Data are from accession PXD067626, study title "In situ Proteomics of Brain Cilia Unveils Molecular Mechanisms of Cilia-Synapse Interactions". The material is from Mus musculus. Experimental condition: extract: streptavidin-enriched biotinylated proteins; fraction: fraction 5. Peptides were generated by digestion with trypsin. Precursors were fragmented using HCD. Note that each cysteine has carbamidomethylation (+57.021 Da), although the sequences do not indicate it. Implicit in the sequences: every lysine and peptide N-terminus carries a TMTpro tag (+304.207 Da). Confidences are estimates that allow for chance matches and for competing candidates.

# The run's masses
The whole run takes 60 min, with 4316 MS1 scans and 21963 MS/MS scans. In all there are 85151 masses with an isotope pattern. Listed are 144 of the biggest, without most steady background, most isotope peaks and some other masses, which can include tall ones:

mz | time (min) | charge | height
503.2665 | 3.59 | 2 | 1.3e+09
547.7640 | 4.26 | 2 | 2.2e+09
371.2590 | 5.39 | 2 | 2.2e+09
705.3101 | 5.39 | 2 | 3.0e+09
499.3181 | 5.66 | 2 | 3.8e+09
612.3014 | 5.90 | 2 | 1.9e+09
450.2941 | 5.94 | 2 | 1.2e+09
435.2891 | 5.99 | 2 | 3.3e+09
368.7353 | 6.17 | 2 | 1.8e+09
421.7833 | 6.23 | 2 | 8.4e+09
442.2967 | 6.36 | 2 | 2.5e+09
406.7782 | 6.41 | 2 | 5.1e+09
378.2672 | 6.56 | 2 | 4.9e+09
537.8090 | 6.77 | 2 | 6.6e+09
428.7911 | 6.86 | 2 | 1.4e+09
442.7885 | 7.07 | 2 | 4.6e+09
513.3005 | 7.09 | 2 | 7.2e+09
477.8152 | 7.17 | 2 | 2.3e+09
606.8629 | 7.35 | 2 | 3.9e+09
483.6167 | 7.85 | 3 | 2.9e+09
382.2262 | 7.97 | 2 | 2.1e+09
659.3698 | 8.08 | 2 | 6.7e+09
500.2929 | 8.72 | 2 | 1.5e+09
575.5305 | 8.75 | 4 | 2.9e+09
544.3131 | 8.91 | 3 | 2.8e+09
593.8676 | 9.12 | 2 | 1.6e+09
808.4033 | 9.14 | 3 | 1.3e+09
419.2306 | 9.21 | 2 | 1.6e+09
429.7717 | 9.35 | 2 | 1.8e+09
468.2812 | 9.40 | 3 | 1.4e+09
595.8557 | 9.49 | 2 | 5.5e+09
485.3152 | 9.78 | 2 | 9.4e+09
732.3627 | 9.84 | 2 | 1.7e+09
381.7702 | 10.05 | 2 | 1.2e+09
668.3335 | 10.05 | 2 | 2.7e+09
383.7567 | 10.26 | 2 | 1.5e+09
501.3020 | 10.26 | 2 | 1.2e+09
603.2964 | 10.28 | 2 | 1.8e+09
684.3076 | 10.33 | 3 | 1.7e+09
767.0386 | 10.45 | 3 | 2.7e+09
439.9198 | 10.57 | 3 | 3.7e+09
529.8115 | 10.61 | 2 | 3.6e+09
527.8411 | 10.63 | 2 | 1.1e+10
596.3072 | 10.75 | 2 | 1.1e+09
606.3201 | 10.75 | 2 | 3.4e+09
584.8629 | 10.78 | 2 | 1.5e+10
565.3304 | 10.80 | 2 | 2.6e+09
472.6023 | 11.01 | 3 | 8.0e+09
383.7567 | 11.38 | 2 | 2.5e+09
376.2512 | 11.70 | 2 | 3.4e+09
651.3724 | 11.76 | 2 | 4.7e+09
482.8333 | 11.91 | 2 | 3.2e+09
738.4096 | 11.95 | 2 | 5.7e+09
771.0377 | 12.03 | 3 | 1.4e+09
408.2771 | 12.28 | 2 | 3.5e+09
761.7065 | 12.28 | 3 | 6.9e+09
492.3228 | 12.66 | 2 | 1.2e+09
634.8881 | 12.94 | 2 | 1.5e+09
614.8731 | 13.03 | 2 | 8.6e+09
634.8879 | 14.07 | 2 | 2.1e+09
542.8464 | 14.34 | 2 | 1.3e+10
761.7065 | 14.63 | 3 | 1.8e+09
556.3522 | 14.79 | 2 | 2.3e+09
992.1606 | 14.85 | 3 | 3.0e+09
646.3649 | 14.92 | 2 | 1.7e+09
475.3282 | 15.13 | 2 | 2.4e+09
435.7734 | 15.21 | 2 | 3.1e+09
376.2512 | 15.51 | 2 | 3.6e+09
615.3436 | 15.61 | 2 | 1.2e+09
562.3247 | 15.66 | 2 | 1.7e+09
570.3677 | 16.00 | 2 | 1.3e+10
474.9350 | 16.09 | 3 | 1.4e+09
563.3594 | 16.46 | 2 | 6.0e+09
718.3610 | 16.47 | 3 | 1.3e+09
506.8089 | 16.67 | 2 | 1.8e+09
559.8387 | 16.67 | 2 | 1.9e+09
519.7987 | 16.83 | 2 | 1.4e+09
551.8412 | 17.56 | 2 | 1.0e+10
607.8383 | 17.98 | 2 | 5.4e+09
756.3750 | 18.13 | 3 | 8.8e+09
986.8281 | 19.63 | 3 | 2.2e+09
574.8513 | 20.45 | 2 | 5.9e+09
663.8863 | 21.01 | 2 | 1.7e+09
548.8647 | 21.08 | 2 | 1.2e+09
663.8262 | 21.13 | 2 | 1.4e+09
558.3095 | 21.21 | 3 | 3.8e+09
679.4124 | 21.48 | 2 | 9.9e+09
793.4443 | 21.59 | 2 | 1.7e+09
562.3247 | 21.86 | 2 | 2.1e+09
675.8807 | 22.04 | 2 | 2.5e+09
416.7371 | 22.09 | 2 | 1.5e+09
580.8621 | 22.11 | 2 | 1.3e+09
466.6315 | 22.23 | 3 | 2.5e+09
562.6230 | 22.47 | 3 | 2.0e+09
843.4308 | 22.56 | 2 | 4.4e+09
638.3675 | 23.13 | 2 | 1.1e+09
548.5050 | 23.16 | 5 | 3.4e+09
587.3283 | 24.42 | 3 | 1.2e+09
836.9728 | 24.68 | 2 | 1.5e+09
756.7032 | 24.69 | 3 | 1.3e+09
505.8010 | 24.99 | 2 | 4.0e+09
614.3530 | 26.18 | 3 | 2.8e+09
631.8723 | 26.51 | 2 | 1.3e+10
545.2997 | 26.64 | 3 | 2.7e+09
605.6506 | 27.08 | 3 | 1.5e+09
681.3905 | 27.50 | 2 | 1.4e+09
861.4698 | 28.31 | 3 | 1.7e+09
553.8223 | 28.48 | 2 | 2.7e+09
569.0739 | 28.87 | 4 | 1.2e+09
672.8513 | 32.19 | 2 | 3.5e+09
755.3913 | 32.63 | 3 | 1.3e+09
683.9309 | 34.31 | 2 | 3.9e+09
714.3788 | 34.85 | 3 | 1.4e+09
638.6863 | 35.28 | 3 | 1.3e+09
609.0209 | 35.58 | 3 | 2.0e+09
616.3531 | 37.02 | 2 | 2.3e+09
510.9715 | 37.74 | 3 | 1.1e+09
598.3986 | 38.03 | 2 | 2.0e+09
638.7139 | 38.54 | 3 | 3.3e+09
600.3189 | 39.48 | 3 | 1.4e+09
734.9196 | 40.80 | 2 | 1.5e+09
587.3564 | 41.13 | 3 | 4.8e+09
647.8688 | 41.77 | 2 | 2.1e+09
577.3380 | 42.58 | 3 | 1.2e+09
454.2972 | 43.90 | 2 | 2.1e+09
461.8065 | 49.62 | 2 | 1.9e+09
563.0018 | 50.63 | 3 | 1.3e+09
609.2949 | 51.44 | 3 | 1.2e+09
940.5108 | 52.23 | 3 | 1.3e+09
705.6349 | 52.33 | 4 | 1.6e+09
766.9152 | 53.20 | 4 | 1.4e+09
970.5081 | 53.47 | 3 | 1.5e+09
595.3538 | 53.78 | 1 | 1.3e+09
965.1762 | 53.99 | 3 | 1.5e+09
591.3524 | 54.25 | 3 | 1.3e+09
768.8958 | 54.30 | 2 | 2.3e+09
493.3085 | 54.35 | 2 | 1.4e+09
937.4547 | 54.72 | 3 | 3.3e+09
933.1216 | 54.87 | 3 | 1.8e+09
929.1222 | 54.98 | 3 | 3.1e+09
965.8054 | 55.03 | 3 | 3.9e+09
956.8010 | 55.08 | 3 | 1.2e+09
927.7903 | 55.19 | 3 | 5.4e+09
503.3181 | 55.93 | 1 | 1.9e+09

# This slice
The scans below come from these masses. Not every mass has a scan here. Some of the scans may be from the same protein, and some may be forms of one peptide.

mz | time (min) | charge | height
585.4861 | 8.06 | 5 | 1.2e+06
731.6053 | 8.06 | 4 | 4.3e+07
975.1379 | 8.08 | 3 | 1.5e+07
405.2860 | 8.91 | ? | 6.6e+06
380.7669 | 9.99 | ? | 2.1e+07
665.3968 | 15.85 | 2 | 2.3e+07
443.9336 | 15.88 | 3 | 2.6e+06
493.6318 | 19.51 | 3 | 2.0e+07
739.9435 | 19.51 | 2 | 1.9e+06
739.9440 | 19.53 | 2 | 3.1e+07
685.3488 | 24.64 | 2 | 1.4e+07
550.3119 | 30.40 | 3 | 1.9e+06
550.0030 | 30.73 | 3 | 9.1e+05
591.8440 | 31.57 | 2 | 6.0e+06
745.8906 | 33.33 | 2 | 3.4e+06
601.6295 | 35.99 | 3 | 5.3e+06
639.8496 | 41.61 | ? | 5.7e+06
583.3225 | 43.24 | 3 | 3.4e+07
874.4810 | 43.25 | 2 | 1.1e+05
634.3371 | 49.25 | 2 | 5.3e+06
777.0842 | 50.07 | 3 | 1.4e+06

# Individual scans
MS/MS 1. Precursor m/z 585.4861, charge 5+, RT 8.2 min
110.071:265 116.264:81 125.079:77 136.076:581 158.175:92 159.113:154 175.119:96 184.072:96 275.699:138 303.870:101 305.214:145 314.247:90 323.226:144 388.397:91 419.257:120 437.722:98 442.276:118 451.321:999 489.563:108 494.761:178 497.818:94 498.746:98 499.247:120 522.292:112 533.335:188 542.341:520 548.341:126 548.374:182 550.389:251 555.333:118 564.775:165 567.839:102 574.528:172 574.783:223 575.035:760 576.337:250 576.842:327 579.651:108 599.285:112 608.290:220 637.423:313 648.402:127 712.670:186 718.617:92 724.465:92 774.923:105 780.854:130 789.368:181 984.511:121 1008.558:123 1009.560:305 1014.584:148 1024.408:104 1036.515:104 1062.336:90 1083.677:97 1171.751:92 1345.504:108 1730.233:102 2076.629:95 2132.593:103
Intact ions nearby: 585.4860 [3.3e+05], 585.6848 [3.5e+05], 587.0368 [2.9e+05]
Annotation: [(110.071, "Imm-H"), (136.076, "Imm-Y"), (275.699, "y2^2"), (305.214, "tag ion"), (437.722, "b7^2"), (442.276, "b1"), (451.321, "y1"), (550.389, "y2"), (637.423, "y3")]
Match: HSSGGGSRGGSSSGGGYGSGGGGSSSVK as its M+1 isotope (prob. 0.85)

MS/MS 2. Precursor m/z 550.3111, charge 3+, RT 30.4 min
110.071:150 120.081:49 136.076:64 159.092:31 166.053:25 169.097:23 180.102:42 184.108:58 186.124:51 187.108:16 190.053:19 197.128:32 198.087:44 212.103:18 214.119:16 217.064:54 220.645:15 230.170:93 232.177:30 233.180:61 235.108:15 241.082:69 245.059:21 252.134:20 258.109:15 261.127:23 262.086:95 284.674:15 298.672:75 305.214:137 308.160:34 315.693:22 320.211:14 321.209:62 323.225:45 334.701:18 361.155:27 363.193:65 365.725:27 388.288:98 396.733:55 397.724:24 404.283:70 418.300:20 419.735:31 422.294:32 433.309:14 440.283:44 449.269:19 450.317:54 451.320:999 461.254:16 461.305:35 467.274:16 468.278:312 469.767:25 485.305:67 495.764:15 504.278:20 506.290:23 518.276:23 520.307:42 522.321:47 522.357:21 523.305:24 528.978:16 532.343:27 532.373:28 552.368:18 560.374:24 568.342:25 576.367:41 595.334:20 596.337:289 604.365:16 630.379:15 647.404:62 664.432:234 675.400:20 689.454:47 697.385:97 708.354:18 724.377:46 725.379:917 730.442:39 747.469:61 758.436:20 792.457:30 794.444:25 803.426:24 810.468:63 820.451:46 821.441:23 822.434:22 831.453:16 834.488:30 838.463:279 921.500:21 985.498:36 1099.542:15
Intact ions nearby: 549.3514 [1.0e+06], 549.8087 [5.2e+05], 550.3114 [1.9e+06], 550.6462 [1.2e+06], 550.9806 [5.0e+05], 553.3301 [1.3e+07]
Annotation: [(136.076, "Imm-Y"), (186.124, "NV-CO internal"), (214.119, "NV internal"), (258.109, "QE internal"), (261.127, "LM(+15.99) internal"), (262.086, "M(+15.99)N internal"), (305.214, "tag ion"), (361.155, "M(+15.99)NV internal"), (397.724, "y4-NH3^2"), (433.309, "y1-H2O"), (440.283, "a1"), (451.320, "y1"), (468.278, "b1"), (528.978, "p-CH4SO^3"), (568.342, "a2"), (596.337, "b2"), (647.404, "y3-NH3"), (664.432, "y3"), (697.385, "a3"), (708.354, "b3-NH3"), (725.379, "b3"), (747.469, "y4-CH4SO"), (794.444, "y4-NH3"), (810.468, "a4"), (820.451, "b4-H2O"), (821.441, "b4-NH3"), (838.463, "b4"), (921.500, "b5-CH4SO"), (985.498, "b5"), (1099.542, "b6")]
Match: YQELM(+15.99)NVK (prob. 0.99)

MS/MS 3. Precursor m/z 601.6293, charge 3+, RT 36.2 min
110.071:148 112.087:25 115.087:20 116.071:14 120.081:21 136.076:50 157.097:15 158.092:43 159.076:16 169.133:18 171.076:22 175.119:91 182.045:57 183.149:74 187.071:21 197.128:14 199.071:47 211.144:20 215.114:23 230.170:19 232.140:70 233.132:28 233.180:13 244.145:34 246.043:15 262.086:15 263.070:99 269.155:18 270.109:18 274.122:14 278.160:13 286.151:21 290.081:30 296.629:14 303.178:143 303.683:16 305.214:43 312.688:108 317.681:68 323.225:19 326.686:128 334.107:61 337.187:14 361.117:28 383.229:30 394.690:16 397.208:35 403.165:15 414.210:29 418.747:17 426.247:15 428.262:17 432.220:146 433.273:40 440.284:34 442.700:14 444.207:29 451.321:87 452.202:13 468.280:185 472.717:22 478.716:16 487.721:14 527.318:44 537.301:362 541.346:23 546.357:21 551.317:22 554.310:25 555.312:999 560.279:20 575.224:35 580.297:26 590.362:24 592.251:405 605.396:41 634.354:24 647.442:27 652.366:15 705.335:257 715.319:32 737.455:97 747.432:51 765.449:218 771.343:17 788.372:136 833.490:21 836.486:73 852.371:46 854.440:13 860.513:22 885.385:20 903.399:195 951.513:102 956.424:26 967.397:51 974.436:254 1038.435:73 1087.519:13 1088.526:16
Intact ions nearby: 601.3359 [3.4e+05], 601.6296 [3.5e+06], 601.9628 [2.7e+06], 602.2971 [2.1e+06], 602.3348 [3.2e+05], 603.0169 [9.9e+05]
Annotation: [(112.087, "Imm-R-NH3"), (136.076, "Imm-Y"), (158.092, "y1-NH3"), (159.076, "AD-CO internal"), (175.119, "y1"), (183.149, "PI-CO internal"), (187.071, "AD internal"), (211.144, "PI internal"), (215.114, "y2-NH3"), (232.140, "y2"), (262.086, "CE-CO internal"), (263.070, "DM(+15.99) internal"), (274.122, "LC internal"), (286.151, "y3-NH3"), (290.081, "CE internal"), (296.629, "y5^2"), (303.178, "y3"), (305.214, "tag ion"), (334.107, "ADM(+15.99) internal"), (361.117, "CEA internal"), (397.208, "PIAD internal"), (403.165, "LCE internal"), (414.210, "y4-H2O"), (432.220, "y4"), (440.284, "a1"), (468.280, "b1"), (527.318, "a2"), (537.301, "b2-H2O"), (555.312, "b2"), (575.224, "y5-NH3"), (580.297, "p-CH4SO^3"), (592.251, "y5"), (634.354, "b3-H2O"), (652.366, "b3"), (705.335, "y6"), (737.455, "a4"), (747.432, "b4-H2O"), (765.449, "b4"), (788.372, "y7-CH4SO"), (836.486, "b5"), (852.371, "y7"), (903.399, "y8-CH4SO"), (951.513, "b6"), (967.397, "y8"), (974.436, "y9-CH4SO"), (1038.435, "y9"), (1087.519, "y10-CH4SO"), (1088.526, "y10-CH4SO iso1")]
Match: YSPIADM(+15.99)LCEAGR (prob. 0.99)

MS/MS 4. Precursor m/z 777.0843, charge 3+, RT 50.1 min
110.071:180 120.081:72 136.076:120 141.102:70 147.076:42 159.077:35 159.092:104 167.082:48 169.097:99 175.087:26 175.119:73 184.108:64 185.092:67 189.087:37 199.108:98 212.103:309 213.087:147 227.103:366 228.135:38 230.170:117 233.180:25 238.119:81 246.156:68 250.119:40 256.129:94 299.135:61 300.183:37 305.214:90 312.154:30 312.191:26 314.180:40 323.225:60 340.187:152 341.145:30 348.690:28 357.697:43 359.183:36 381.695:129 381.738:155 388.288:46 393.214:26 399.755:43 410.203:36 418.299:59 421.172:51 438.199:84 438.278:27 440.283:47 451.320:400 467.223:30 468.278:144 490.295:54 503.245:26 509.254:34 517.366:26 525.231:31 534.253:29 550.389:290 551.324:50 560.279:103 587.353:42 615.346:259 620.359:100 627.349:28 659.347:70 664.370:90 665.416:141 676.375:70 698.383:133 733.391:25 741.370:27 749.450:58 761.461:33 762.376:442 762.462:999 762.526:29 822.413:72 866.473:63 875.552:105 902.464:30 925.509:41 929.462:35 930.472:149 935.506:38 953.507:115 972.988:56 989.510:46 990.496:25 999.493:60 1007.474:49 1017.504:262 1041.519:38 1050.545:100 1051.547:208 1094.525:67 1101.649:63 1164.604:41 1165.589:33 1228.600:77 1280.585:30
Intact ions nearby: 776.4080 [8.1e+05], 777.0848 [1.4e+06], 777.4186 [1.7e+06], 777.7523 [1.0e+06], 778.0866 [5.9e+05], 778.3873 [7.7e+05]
Annotation: [(120.081, "Imm-F"), (136.076, "Imm-Y"), (141.102, "PA-CO internal"), (159.077, "AS internal"), (167.082, "SP-H2O internal"), (169.097, "PA internal"), (184.108, "PN-CO internal"), (185.092, "SP internal"), (199.108, "PE-CO internal"), (212.103, "PN internal"), (213.087, "PD internal"), (227.103, "PE internal"), (238.119, "PAS-H2O internal"), (256.129, "PAS internal"), (299.135, "SPN internal"), (305.214, "tag ion"), (312.154, "PDV internal"), (340.187, "PEL internal"), (341.145, "NPE internal"), (381.738, "y4^2"), (438.199, "PNPE internal"), (438.278, "y5^2"), (440.283, "a1"), (451.320, "y1"), (467.223, "PASPN internal"), (468.278, "b1"), (550.389, "y2"), (551.324, "y7^2"), (587.353, "a2"), (615.346, "b2"), (665.416, "y3"), (698.383, "b3-CH4SO"), (762.376, "b3"), (762.462, "y4"), (866.473, "b5-CH4SO"), (875.552, "y5"), (930.472, "b5"), (953.507, "b6-CH4SO"), (989.510, "a6"), (999.493, "b6-H2O"), (1017.504, "b6"), (1101.649, "y7"), (1164.604, "b8-CH4SO"), (1228.600, "b8")]
Match: YFM(+15.99)PASPNPELPDVK (prob. 0.99)

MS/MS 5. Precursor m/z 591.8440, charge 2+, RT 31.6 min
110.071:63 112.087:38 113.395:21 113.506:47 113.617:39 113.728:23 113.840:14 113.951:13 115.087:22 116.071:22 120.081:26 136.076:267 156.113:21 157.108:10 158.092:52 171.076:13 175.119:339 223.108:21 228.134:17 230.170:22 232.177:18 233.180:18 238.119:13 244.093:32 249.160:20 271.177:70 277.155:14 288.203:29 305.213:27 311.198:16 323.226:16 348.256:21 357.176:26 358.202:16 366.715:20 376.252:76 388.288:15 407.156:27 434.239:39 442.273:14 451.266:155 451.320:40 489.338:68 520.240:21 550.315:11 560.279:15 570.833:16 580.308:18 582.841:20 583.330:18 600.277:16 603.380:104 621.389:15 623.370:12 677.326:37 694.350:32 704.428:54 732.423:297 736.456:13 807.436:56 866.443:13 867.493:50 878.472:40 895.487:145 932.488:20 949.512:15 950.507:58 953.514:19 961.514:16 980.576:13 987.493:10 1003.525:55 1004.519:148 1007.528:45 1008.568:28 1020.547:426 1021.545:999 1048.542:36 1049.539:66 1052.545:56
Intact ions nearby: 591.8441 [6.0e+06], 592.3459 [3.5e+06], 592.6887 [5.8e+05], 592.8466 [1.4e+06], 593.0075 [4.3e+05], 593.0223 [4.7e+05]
Annotation: [(112.087, "Imm-R-NH3"), (136.076, "Imm-Y"), (157.108, "y1-H2O"), (158.092, "y1-NH3"), (175.119, "y1"), (271.177, "y2-NH3"), (288.203, "y2"), (305.213, "tag ion"), (348.256, "a1"), (357.176, "LNE internal"), (376.252, "b1"), (407.156, "NEY internal"), (434.239, "y3-NH3"), (451.266, "y3"), (489.338, "b2"), (520.240, "LNEY internal"), (580.308, "y4"), (582.841, "p-H2O^2"), (583.330, "p-NH3^2"), (603.380, "b3"), (677.326, "y5-NH3"), (694.350, "y5"), (704.428, "a4"), (732.423, "b4"), (807.436, "y6"), (867.493, "a5"), (895.487, "b5"), (980.576, "a6"), (1008.568, "b6")]
Match: ALNEYLR (prob. 0.99)

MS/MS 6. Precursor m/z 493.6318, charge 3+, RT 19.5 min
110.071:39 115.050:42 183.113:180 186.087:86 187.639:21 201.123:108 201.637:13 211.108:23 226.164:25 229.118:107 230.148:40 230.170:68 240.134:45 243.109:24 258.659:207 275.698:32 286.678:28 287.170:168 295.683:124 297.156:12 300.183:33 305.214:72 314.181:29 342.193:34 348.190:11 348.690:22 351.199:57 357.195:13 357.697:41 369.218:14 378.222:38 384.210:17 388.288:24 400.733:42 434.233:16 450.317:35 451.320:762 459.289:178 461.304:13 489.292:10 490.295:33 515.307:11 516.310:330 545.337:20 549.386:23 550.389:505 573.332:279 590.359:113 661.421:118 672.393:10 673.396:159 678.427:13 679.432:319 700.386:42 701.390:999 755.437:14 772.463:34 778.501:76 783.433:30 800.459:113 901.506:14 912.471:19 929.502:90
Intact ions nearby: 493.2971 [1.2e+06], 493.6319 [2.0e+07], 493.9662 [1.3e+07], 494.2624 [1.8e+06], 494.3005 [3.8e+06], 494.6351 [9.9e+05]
Annotation: [(115.050, "GG internal"), (186.087, "GQ internal"), (201.123, "VE-CO internal"), (211.108, "VE-H2O internal"), (226.164, "y1^2"), (229.118, "VE internal"), (243.109, "GGQ internal"), (275.698, "y2^2"), (305.214, "tag ion"), (451.320, "y1"), (459.289, "b2"), (516.310, "b3"), (545.337, "a4"), (550.389, "y2"), (573.332, "b4"), (661.421, "y3-H2O"), (673.396, "a5"), (679.432, "y3"), (701.390, "b5"), (772.463, "a6"), (778.501, "y4"), (783.433, "b6-NH3"), (800.459, "b6"), (901.506, "a7"), (912.471, "b7-NH3"), (929.502, "b7")]
Match: PGGGQVEVK (prob. 0.99)

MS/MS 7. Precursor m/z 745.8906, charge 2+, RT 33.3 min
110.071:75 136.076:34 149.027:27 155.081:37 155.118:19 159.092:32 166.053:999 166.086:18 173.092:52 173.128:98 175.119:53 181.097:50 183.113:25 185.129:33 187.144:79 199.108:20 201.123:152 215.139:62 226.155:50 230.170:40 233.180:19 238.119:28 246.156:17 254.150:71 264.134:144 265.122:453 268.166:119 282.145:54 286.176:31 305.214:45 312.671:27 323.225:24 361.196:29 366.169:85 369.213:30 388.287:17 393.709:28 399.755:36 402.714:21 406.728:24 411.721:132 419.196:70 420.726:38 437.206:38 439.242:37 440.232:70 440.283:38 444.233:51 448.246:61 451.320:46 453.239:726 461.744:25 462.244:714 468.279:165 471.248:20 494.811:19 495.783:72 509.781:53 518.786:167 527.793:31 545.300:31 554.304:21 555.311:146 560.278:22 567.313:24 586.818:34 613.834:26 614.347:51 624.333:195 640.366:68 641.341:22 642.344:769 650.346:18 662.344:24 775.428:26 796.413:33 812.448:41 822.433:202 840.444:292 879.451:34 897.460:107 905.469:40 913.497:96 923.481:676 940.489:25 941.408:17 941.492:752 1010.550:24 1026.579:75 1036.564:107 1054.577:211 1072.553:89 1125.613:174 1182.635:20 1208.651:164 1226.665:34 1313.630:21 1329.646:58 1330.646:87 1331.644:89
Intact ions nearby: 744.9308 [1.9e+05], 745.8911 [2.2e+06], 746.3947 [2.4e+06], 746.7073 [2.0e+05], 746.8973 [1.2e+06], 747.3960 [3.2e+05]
Annotation: [(136.076, "Imm-Y"), (155.081, "AT-H2O internal"), (166.053, "y1"), (173.092, "AT internal"), (181.097, "PT-H2O internal"), (185.129, "IA internal"), (187.144, "TI-CO internal"), (199.108, "PT internal"), (201.123, "y2-CH4SO"), (215.139, "TI internal"), (265.122, "y2"), (268.166, "TIA-H2O internal"), (286.176, "TIA internal"), (305.214, "tag ion"), (366.169, "y3"), (419.196, "y4-H2O"), (437.206, "y4"), (440.283, "a1"), (468.279, "b1"), (555.311, "b2"), (614.347, "a3"), (624.333, "b3-H2O"), (642.344, "b3"), (812.448, "a5"), (822.433, "b5-H2O"), (840.444, "b5"), (913.497, "a6"), (923.481, "b6-H2O"), (941.492, "b6"), (1026.579, "a7"), (1036.564, "b7-H2O"), (1054.577, "b7"), (1125.613, "b8"), (1208.651, "b9-H2O"), (1226.665, "b9")]
Match: YSSPTTIATVM(+15.99) (prob. 0.99)

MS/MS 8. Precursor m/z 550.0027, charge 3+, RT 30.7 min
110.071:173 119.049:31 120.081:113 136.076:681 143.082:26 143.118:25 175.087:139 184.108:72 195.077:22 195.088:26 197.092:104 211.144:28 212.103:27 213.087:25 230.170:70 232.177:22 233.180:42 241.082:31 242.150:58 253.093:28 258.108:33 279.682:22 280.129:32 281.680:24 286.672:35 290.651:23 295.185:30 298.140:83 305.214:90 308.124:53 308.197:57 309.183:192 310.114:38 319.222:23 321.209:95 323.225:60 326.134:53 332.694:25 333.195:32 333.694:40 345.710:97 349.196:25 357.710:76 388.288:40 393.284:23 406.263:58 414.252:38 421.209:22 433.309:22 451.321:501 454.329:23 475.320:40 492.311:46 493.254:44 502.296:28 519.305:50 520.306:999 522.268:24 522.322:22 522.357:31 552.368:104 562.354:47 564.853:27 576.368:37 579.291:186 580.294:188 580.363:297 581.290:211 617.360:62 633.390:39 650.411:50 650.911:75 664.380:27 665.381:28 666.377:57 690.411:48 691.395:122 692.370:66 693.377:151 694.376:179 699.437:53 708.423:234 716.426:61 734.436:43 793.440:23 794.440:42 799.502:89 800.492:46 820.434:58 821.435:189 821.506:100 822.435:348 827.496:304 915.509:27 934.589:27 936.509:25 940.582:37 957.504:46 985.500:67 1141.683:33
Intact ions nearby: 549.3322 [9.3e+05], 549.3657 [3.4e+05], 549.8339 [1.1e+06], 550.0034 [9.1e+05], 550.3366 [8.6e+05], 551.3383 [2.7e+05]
Annotation: [(281.680, "y2-H2O^2"), (305.214, "tag ion"), (308.197, "PPL internal"), (345.710, "y3-H2O^2"), (406.263, "b1"), (433.309, "y1-H2O"), (451.321, "y1"), (492.311, "a2"), (502.296, "b2-H2O"), (520.306, "b2"), (562.354, "y2-H2O"), (564.853, "y7^2"), (580.363, "y2"), (617.360, "b3"), (690.411, "y3-H2O"), (691.395, "y3-NH3"), (708.423, "y3"), (799.502, "a5"), (821.506, "y4"), (827.496, "b5"), (934.589, "y5"), (940.582, "b6")]
Match: TNPPLIQEK (prob. 0.99)

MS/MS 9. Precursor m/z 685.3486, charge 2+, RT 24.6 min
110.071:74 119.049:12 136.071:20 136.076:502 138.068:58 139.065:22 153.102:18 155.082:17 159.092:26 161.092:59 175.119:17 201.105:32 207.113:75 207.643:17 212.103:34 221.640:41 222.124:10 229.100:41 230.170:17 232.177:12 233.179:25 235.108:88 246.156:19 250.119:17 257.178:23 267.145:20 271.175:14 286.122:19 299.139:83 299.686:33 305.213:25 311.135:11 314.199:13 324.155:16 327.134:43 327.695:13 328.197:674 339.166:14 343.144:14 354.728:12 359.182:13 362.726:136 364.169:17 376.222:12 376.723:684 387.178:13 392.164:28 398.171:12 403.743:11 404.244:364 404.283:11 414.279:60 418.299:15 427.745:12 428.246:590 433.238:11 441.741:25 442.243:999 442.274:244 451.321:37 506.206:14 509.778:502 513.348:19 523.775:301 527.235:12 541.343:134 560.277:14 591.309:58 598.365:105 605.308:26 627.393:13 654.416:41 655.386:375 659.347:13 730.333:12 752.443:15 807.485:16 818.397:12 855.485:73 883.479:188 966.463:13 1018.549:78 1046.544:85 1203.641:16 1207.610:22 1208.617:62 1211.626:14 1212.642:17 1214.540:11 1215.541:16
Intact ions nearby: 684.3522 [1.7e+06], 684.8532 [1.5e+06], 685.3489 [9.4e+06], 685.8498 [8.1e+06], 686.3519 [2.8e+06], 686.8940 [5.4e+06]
Annotation: [(110.071, "Imm-H"), (136.076, "Imm-Y"), (155.082, "GP internal"), (161.092, "y2"), (201.105, "PM-CO internal"), (207.113, "YA-CO internal"), (212.103, "GGP internal"), (229.100, "PM internal"), (235.108, "YA internal"), (286.122, "GPM internal"), (299.139, "YY-CO internal"), (305.213, "tag ion"), (324.155, "y3"), (327.134, "YY internal"), (343.144, "GGPM internal"), (376.723, "b5^2"), (392.164, "PMY internal"), (398.171, "YYA internal"), (414.279, "a1"), (433.238, "b6-H2O^2"), (442.243, "b6^2"), (442.274, "b1"), (513.348, "a2"), (523.775, "b7^2"), (541.343, "b2"), (598.365, "b3"), (605.308, "b8^2"), (627.393, "a4"), (655.386, "b4"), (752.443, "b5"), (855.485, "a6"), (883.479, "b6"), (1018.549, "a7"), (1046.544, "b7")]
Match: HVGGPMYYAA (prob. 0.99)

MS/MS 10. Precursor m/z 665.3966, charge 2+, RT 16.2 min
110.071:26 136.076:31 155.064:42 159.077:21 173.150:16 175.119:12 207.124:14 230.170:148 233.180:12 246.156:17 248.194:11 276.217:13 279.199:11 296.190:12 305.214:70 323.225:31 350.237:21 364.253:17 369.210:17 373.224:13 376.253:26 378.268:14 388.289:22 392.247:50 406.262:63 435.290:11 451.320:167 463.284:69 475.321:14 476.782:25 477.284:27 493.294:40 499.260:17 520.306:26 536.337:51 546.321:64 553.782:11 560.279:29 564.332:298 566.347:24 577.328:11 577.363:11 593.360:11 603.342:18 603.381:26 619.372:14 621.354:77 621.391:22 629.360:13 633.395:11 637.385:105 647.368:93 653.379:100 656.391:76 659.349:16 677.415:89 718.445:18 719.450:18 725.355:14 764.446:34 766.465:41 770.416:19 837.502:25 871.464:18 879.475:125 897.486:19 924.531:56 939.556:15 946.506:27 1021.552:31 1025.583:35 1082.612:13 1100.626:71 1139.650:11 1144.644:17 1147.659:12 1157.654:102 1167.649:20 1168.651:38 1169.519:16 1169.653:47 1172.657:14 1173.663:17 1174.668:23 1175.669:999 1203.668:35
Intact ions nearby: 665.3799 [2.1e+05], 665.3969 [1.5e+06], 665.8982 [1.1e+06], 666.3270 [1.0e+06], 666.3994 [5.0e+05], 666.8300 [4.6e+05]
Annotation: [(305.214, "tag ion"), (378.268, "a1"), (406.262, "b1"), (451.320, "y1"), (493.294, "b2"), (536.337, "a3"), (546.321, "b3-H2O"), (564.332, "b3"), (566.347, "y2"), (653.379, "y3"), (656.391, "p-H2O^2"), (677.415, "b4"), (764.446, "b5"), (766.465, "y4"), (837.502, "y5"), (879.475, "b6"), (924.531, "y6")]
Match: TSALSDK (prob. 0.99)

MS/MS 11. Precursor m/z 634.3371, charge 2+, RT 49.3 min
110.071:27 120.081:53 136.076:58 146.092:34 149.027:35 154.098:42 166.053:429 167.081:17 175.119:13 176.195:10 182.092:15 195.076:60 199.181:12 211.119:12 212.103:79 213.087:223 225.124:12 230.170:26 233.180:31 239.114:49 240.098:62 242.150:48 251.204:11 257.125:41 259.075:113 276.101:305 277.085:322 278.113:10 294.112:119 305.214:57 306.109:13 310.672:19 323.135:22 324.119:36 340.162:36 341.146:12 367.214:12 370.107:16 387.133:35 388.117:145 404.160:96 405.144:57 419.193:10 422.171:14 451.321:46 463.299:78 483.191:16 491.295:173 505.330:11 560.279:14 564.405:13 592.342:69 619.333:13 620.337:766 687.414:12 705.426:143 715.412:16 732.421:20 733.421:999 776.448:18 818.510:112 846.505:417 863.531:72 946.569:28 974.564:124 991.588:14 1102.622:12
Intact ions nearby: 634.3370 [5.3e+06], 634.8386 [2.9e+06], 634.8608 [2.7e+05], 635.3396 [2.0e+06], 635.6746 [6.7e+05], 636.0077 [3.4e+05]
Annotation: [(166.053, "y1"), (242.150, "LQ internal"), (257.125, "QQ internal"), (276.101, "y2-H2O"), (277.085, "y2-NH3"), (294.112, "y2"), (305.214, "tag ion"), (404.160, "y3-H2O"), (405.144, "y3-NH3"), (422.171, "y3"), (463.299, "a1"), (491.295, "b1"), (592.342, "a2"), (620.337, "b2"), (705.426, "a3"), (715.412, "b3-H2O"), (733.421, "b3"), (818.510, "a4"), (846.505, "b4"), (946.569, "a5"), (974.564, "b5"), (1102.622, "b6")]
Match: WELLQQM(+15.99) (prob. 0.99)

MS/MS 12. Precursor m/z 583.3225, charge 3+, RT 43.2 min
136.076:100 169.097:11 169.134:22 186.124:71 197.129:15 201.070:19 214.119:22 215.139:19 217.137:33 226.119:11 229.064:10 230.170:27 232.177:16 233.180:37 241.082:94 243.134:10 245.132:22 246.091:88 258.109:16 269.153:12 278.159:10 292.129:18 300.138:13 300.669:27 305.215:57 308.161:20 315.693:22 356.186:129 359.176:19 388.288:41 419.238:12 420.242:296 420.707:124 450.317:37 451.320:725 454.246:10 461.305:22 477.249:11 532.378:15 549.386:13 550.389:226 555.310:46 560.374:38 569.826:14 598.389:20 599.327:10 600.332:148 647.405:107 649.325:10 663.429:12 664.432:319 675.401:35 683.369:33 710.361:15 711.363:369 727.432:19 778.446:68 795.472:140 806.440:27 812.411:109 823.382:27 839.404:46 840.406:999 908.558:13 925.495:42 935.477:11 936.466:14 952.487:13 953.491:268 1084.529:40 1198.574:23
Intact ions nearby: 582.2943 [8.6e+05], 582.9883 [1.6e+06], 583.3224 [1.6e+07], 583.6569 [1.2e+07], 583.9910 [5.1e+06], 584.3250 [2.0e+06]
Against scan 2, this peptide measures about 99.03 Da heavier. Recurring here: that scan's y1 and y3. Shifted by that mass: that scan's b5 to 1084.529 (b6 here), b6 to 1198.574 (b7 here).
Annotation: [(136.076, "Imm-Y"), (186.124, "NV-CO internal"), (214.119, "NV internal"), (215.139, "EL-CO internal"), (217.137, "LM-CO internal"), (243.134, "EL internal"), (245.132, "LM internal"), (246.091, "MN internal"), (258.109, "QE internal"), (292.129, "YQ internal"), (305.215, "tag ion"), (359.176, "LMN internal"), (420.242, "b1"), (451.320, "y1"), (532.378, "y2-H2O"), (550.389, "y2"), (555.310, "a2"), (647.405, "y3-NH3"), (664.432, "y3"), (683.369, "a3"), (711.363, "b3"), (778.446, "y4-NH3"), (795.472, "y4"), (812.411, "a4"), (823.382, "b4-NH3"), (840.406, "b4"), (908.558, "y5"), (925.495, "a5"), (935.477, "b5-H2O"), (936.466, "b5-NH3"), (953.491, "b5"), (1084.529, "b6"), (1198.574, "b7")]
Match: DYQELMNVK (prob. 0.99)

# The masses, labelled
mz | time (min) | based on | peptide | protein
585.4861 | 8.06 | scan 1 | HSSGGGSRGGSSSGGGYGSGGGGSSSVK as its M+1 isotope | KRT2 of Homo sapiens (or a close relative), a contaminant
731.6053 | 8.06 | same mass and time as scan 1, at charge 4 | HSSGGGSRGGSSSGGGYGSGGGGSSSVK as its M+1 isotope | KRT2 of Homo sapiens (or a close relative), a contaminant
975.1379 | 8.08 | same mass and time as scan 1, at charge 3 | HSSGGGSRGGSSSGGGYGSGGGGSSSVK as its M+1 isotope | KRT2 of Homo sapiens (or a close relative), a contaminant
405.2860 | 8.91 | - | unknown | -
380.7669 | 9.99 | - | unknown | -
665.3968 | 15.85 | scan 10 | TSALSDK | GC of Bos taurus, a contaminant
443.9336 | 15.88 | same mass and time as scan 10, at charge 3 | TSALSDK | GC of Bos taurus, a contaminant
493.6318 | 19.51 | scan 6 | PGGGQVEVK | Mapt
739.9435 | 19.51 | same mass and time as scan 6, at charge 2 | PGGGQVEVK | Mapt
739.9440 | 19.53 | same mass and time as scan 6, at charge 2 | PGGGQVEVK | Mapt
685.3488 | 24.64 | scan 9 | HVGGPMYYAA | Ehhadh
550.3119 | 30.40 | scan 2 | YQELM(+15.99)NVK | KRT2 of Homo sapiens (or a close relative), a contaminant
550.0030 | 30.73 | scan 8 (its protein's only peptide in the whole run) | TNPPLIQEK | Eif4g2 (rests on one peptide)
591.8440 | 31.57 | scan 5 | ALNEYLR | Aldh1l1
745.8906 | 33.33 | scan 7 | YSSPTTIATVM(+15.99) | Ehhadh
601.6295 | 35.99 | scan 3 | YSPIADM(+15.99)LCEAGR | Ehhadh
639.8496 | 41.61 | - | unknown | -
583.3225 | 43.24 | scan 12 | DYQELMNVK | KRT2 of Homo sapiens (or a close relative), a contaminant
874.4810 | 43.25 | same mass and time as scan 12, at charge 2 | DYQELMNVK | KRT2 of Homo sapiens (or a close relative), a contaminant
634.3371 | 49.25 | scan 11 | WELLQQM(+15.99) | KRT2 of Homo sapiens (or a close relative), a contaminant
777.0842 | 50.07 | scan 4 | YFM(+15.99)PASPNPELPDVK | GC of Bos taurus, a contaminant

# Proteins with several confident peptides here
- Scans 1, 2, 11 and 12: 4 peptides of Keratin, type II cytoskeletal 2 epidermal (KRT2, P35908, Homo sapiens), a common contaminant. These scans cover residues 210-216, 462-470 and 596-623 of its 639 residues. 1 of the peptides could also come from a close relative.
- Scans 3, 7 and 9: 3 peptides of Peroxisomal bifunctional enzyme (Ehhadh, Q9DBM2). These scans cover residues 445-455, 553-565 and 654-663 of its 718 residues.
- Scans 4 and 10: 2 peptides of Vitamin D-binding protein (GC, Q3MHN5, Bos taurus), a common contaminant. These scans cover residues 88-94 and 312-326 of its 474 residues.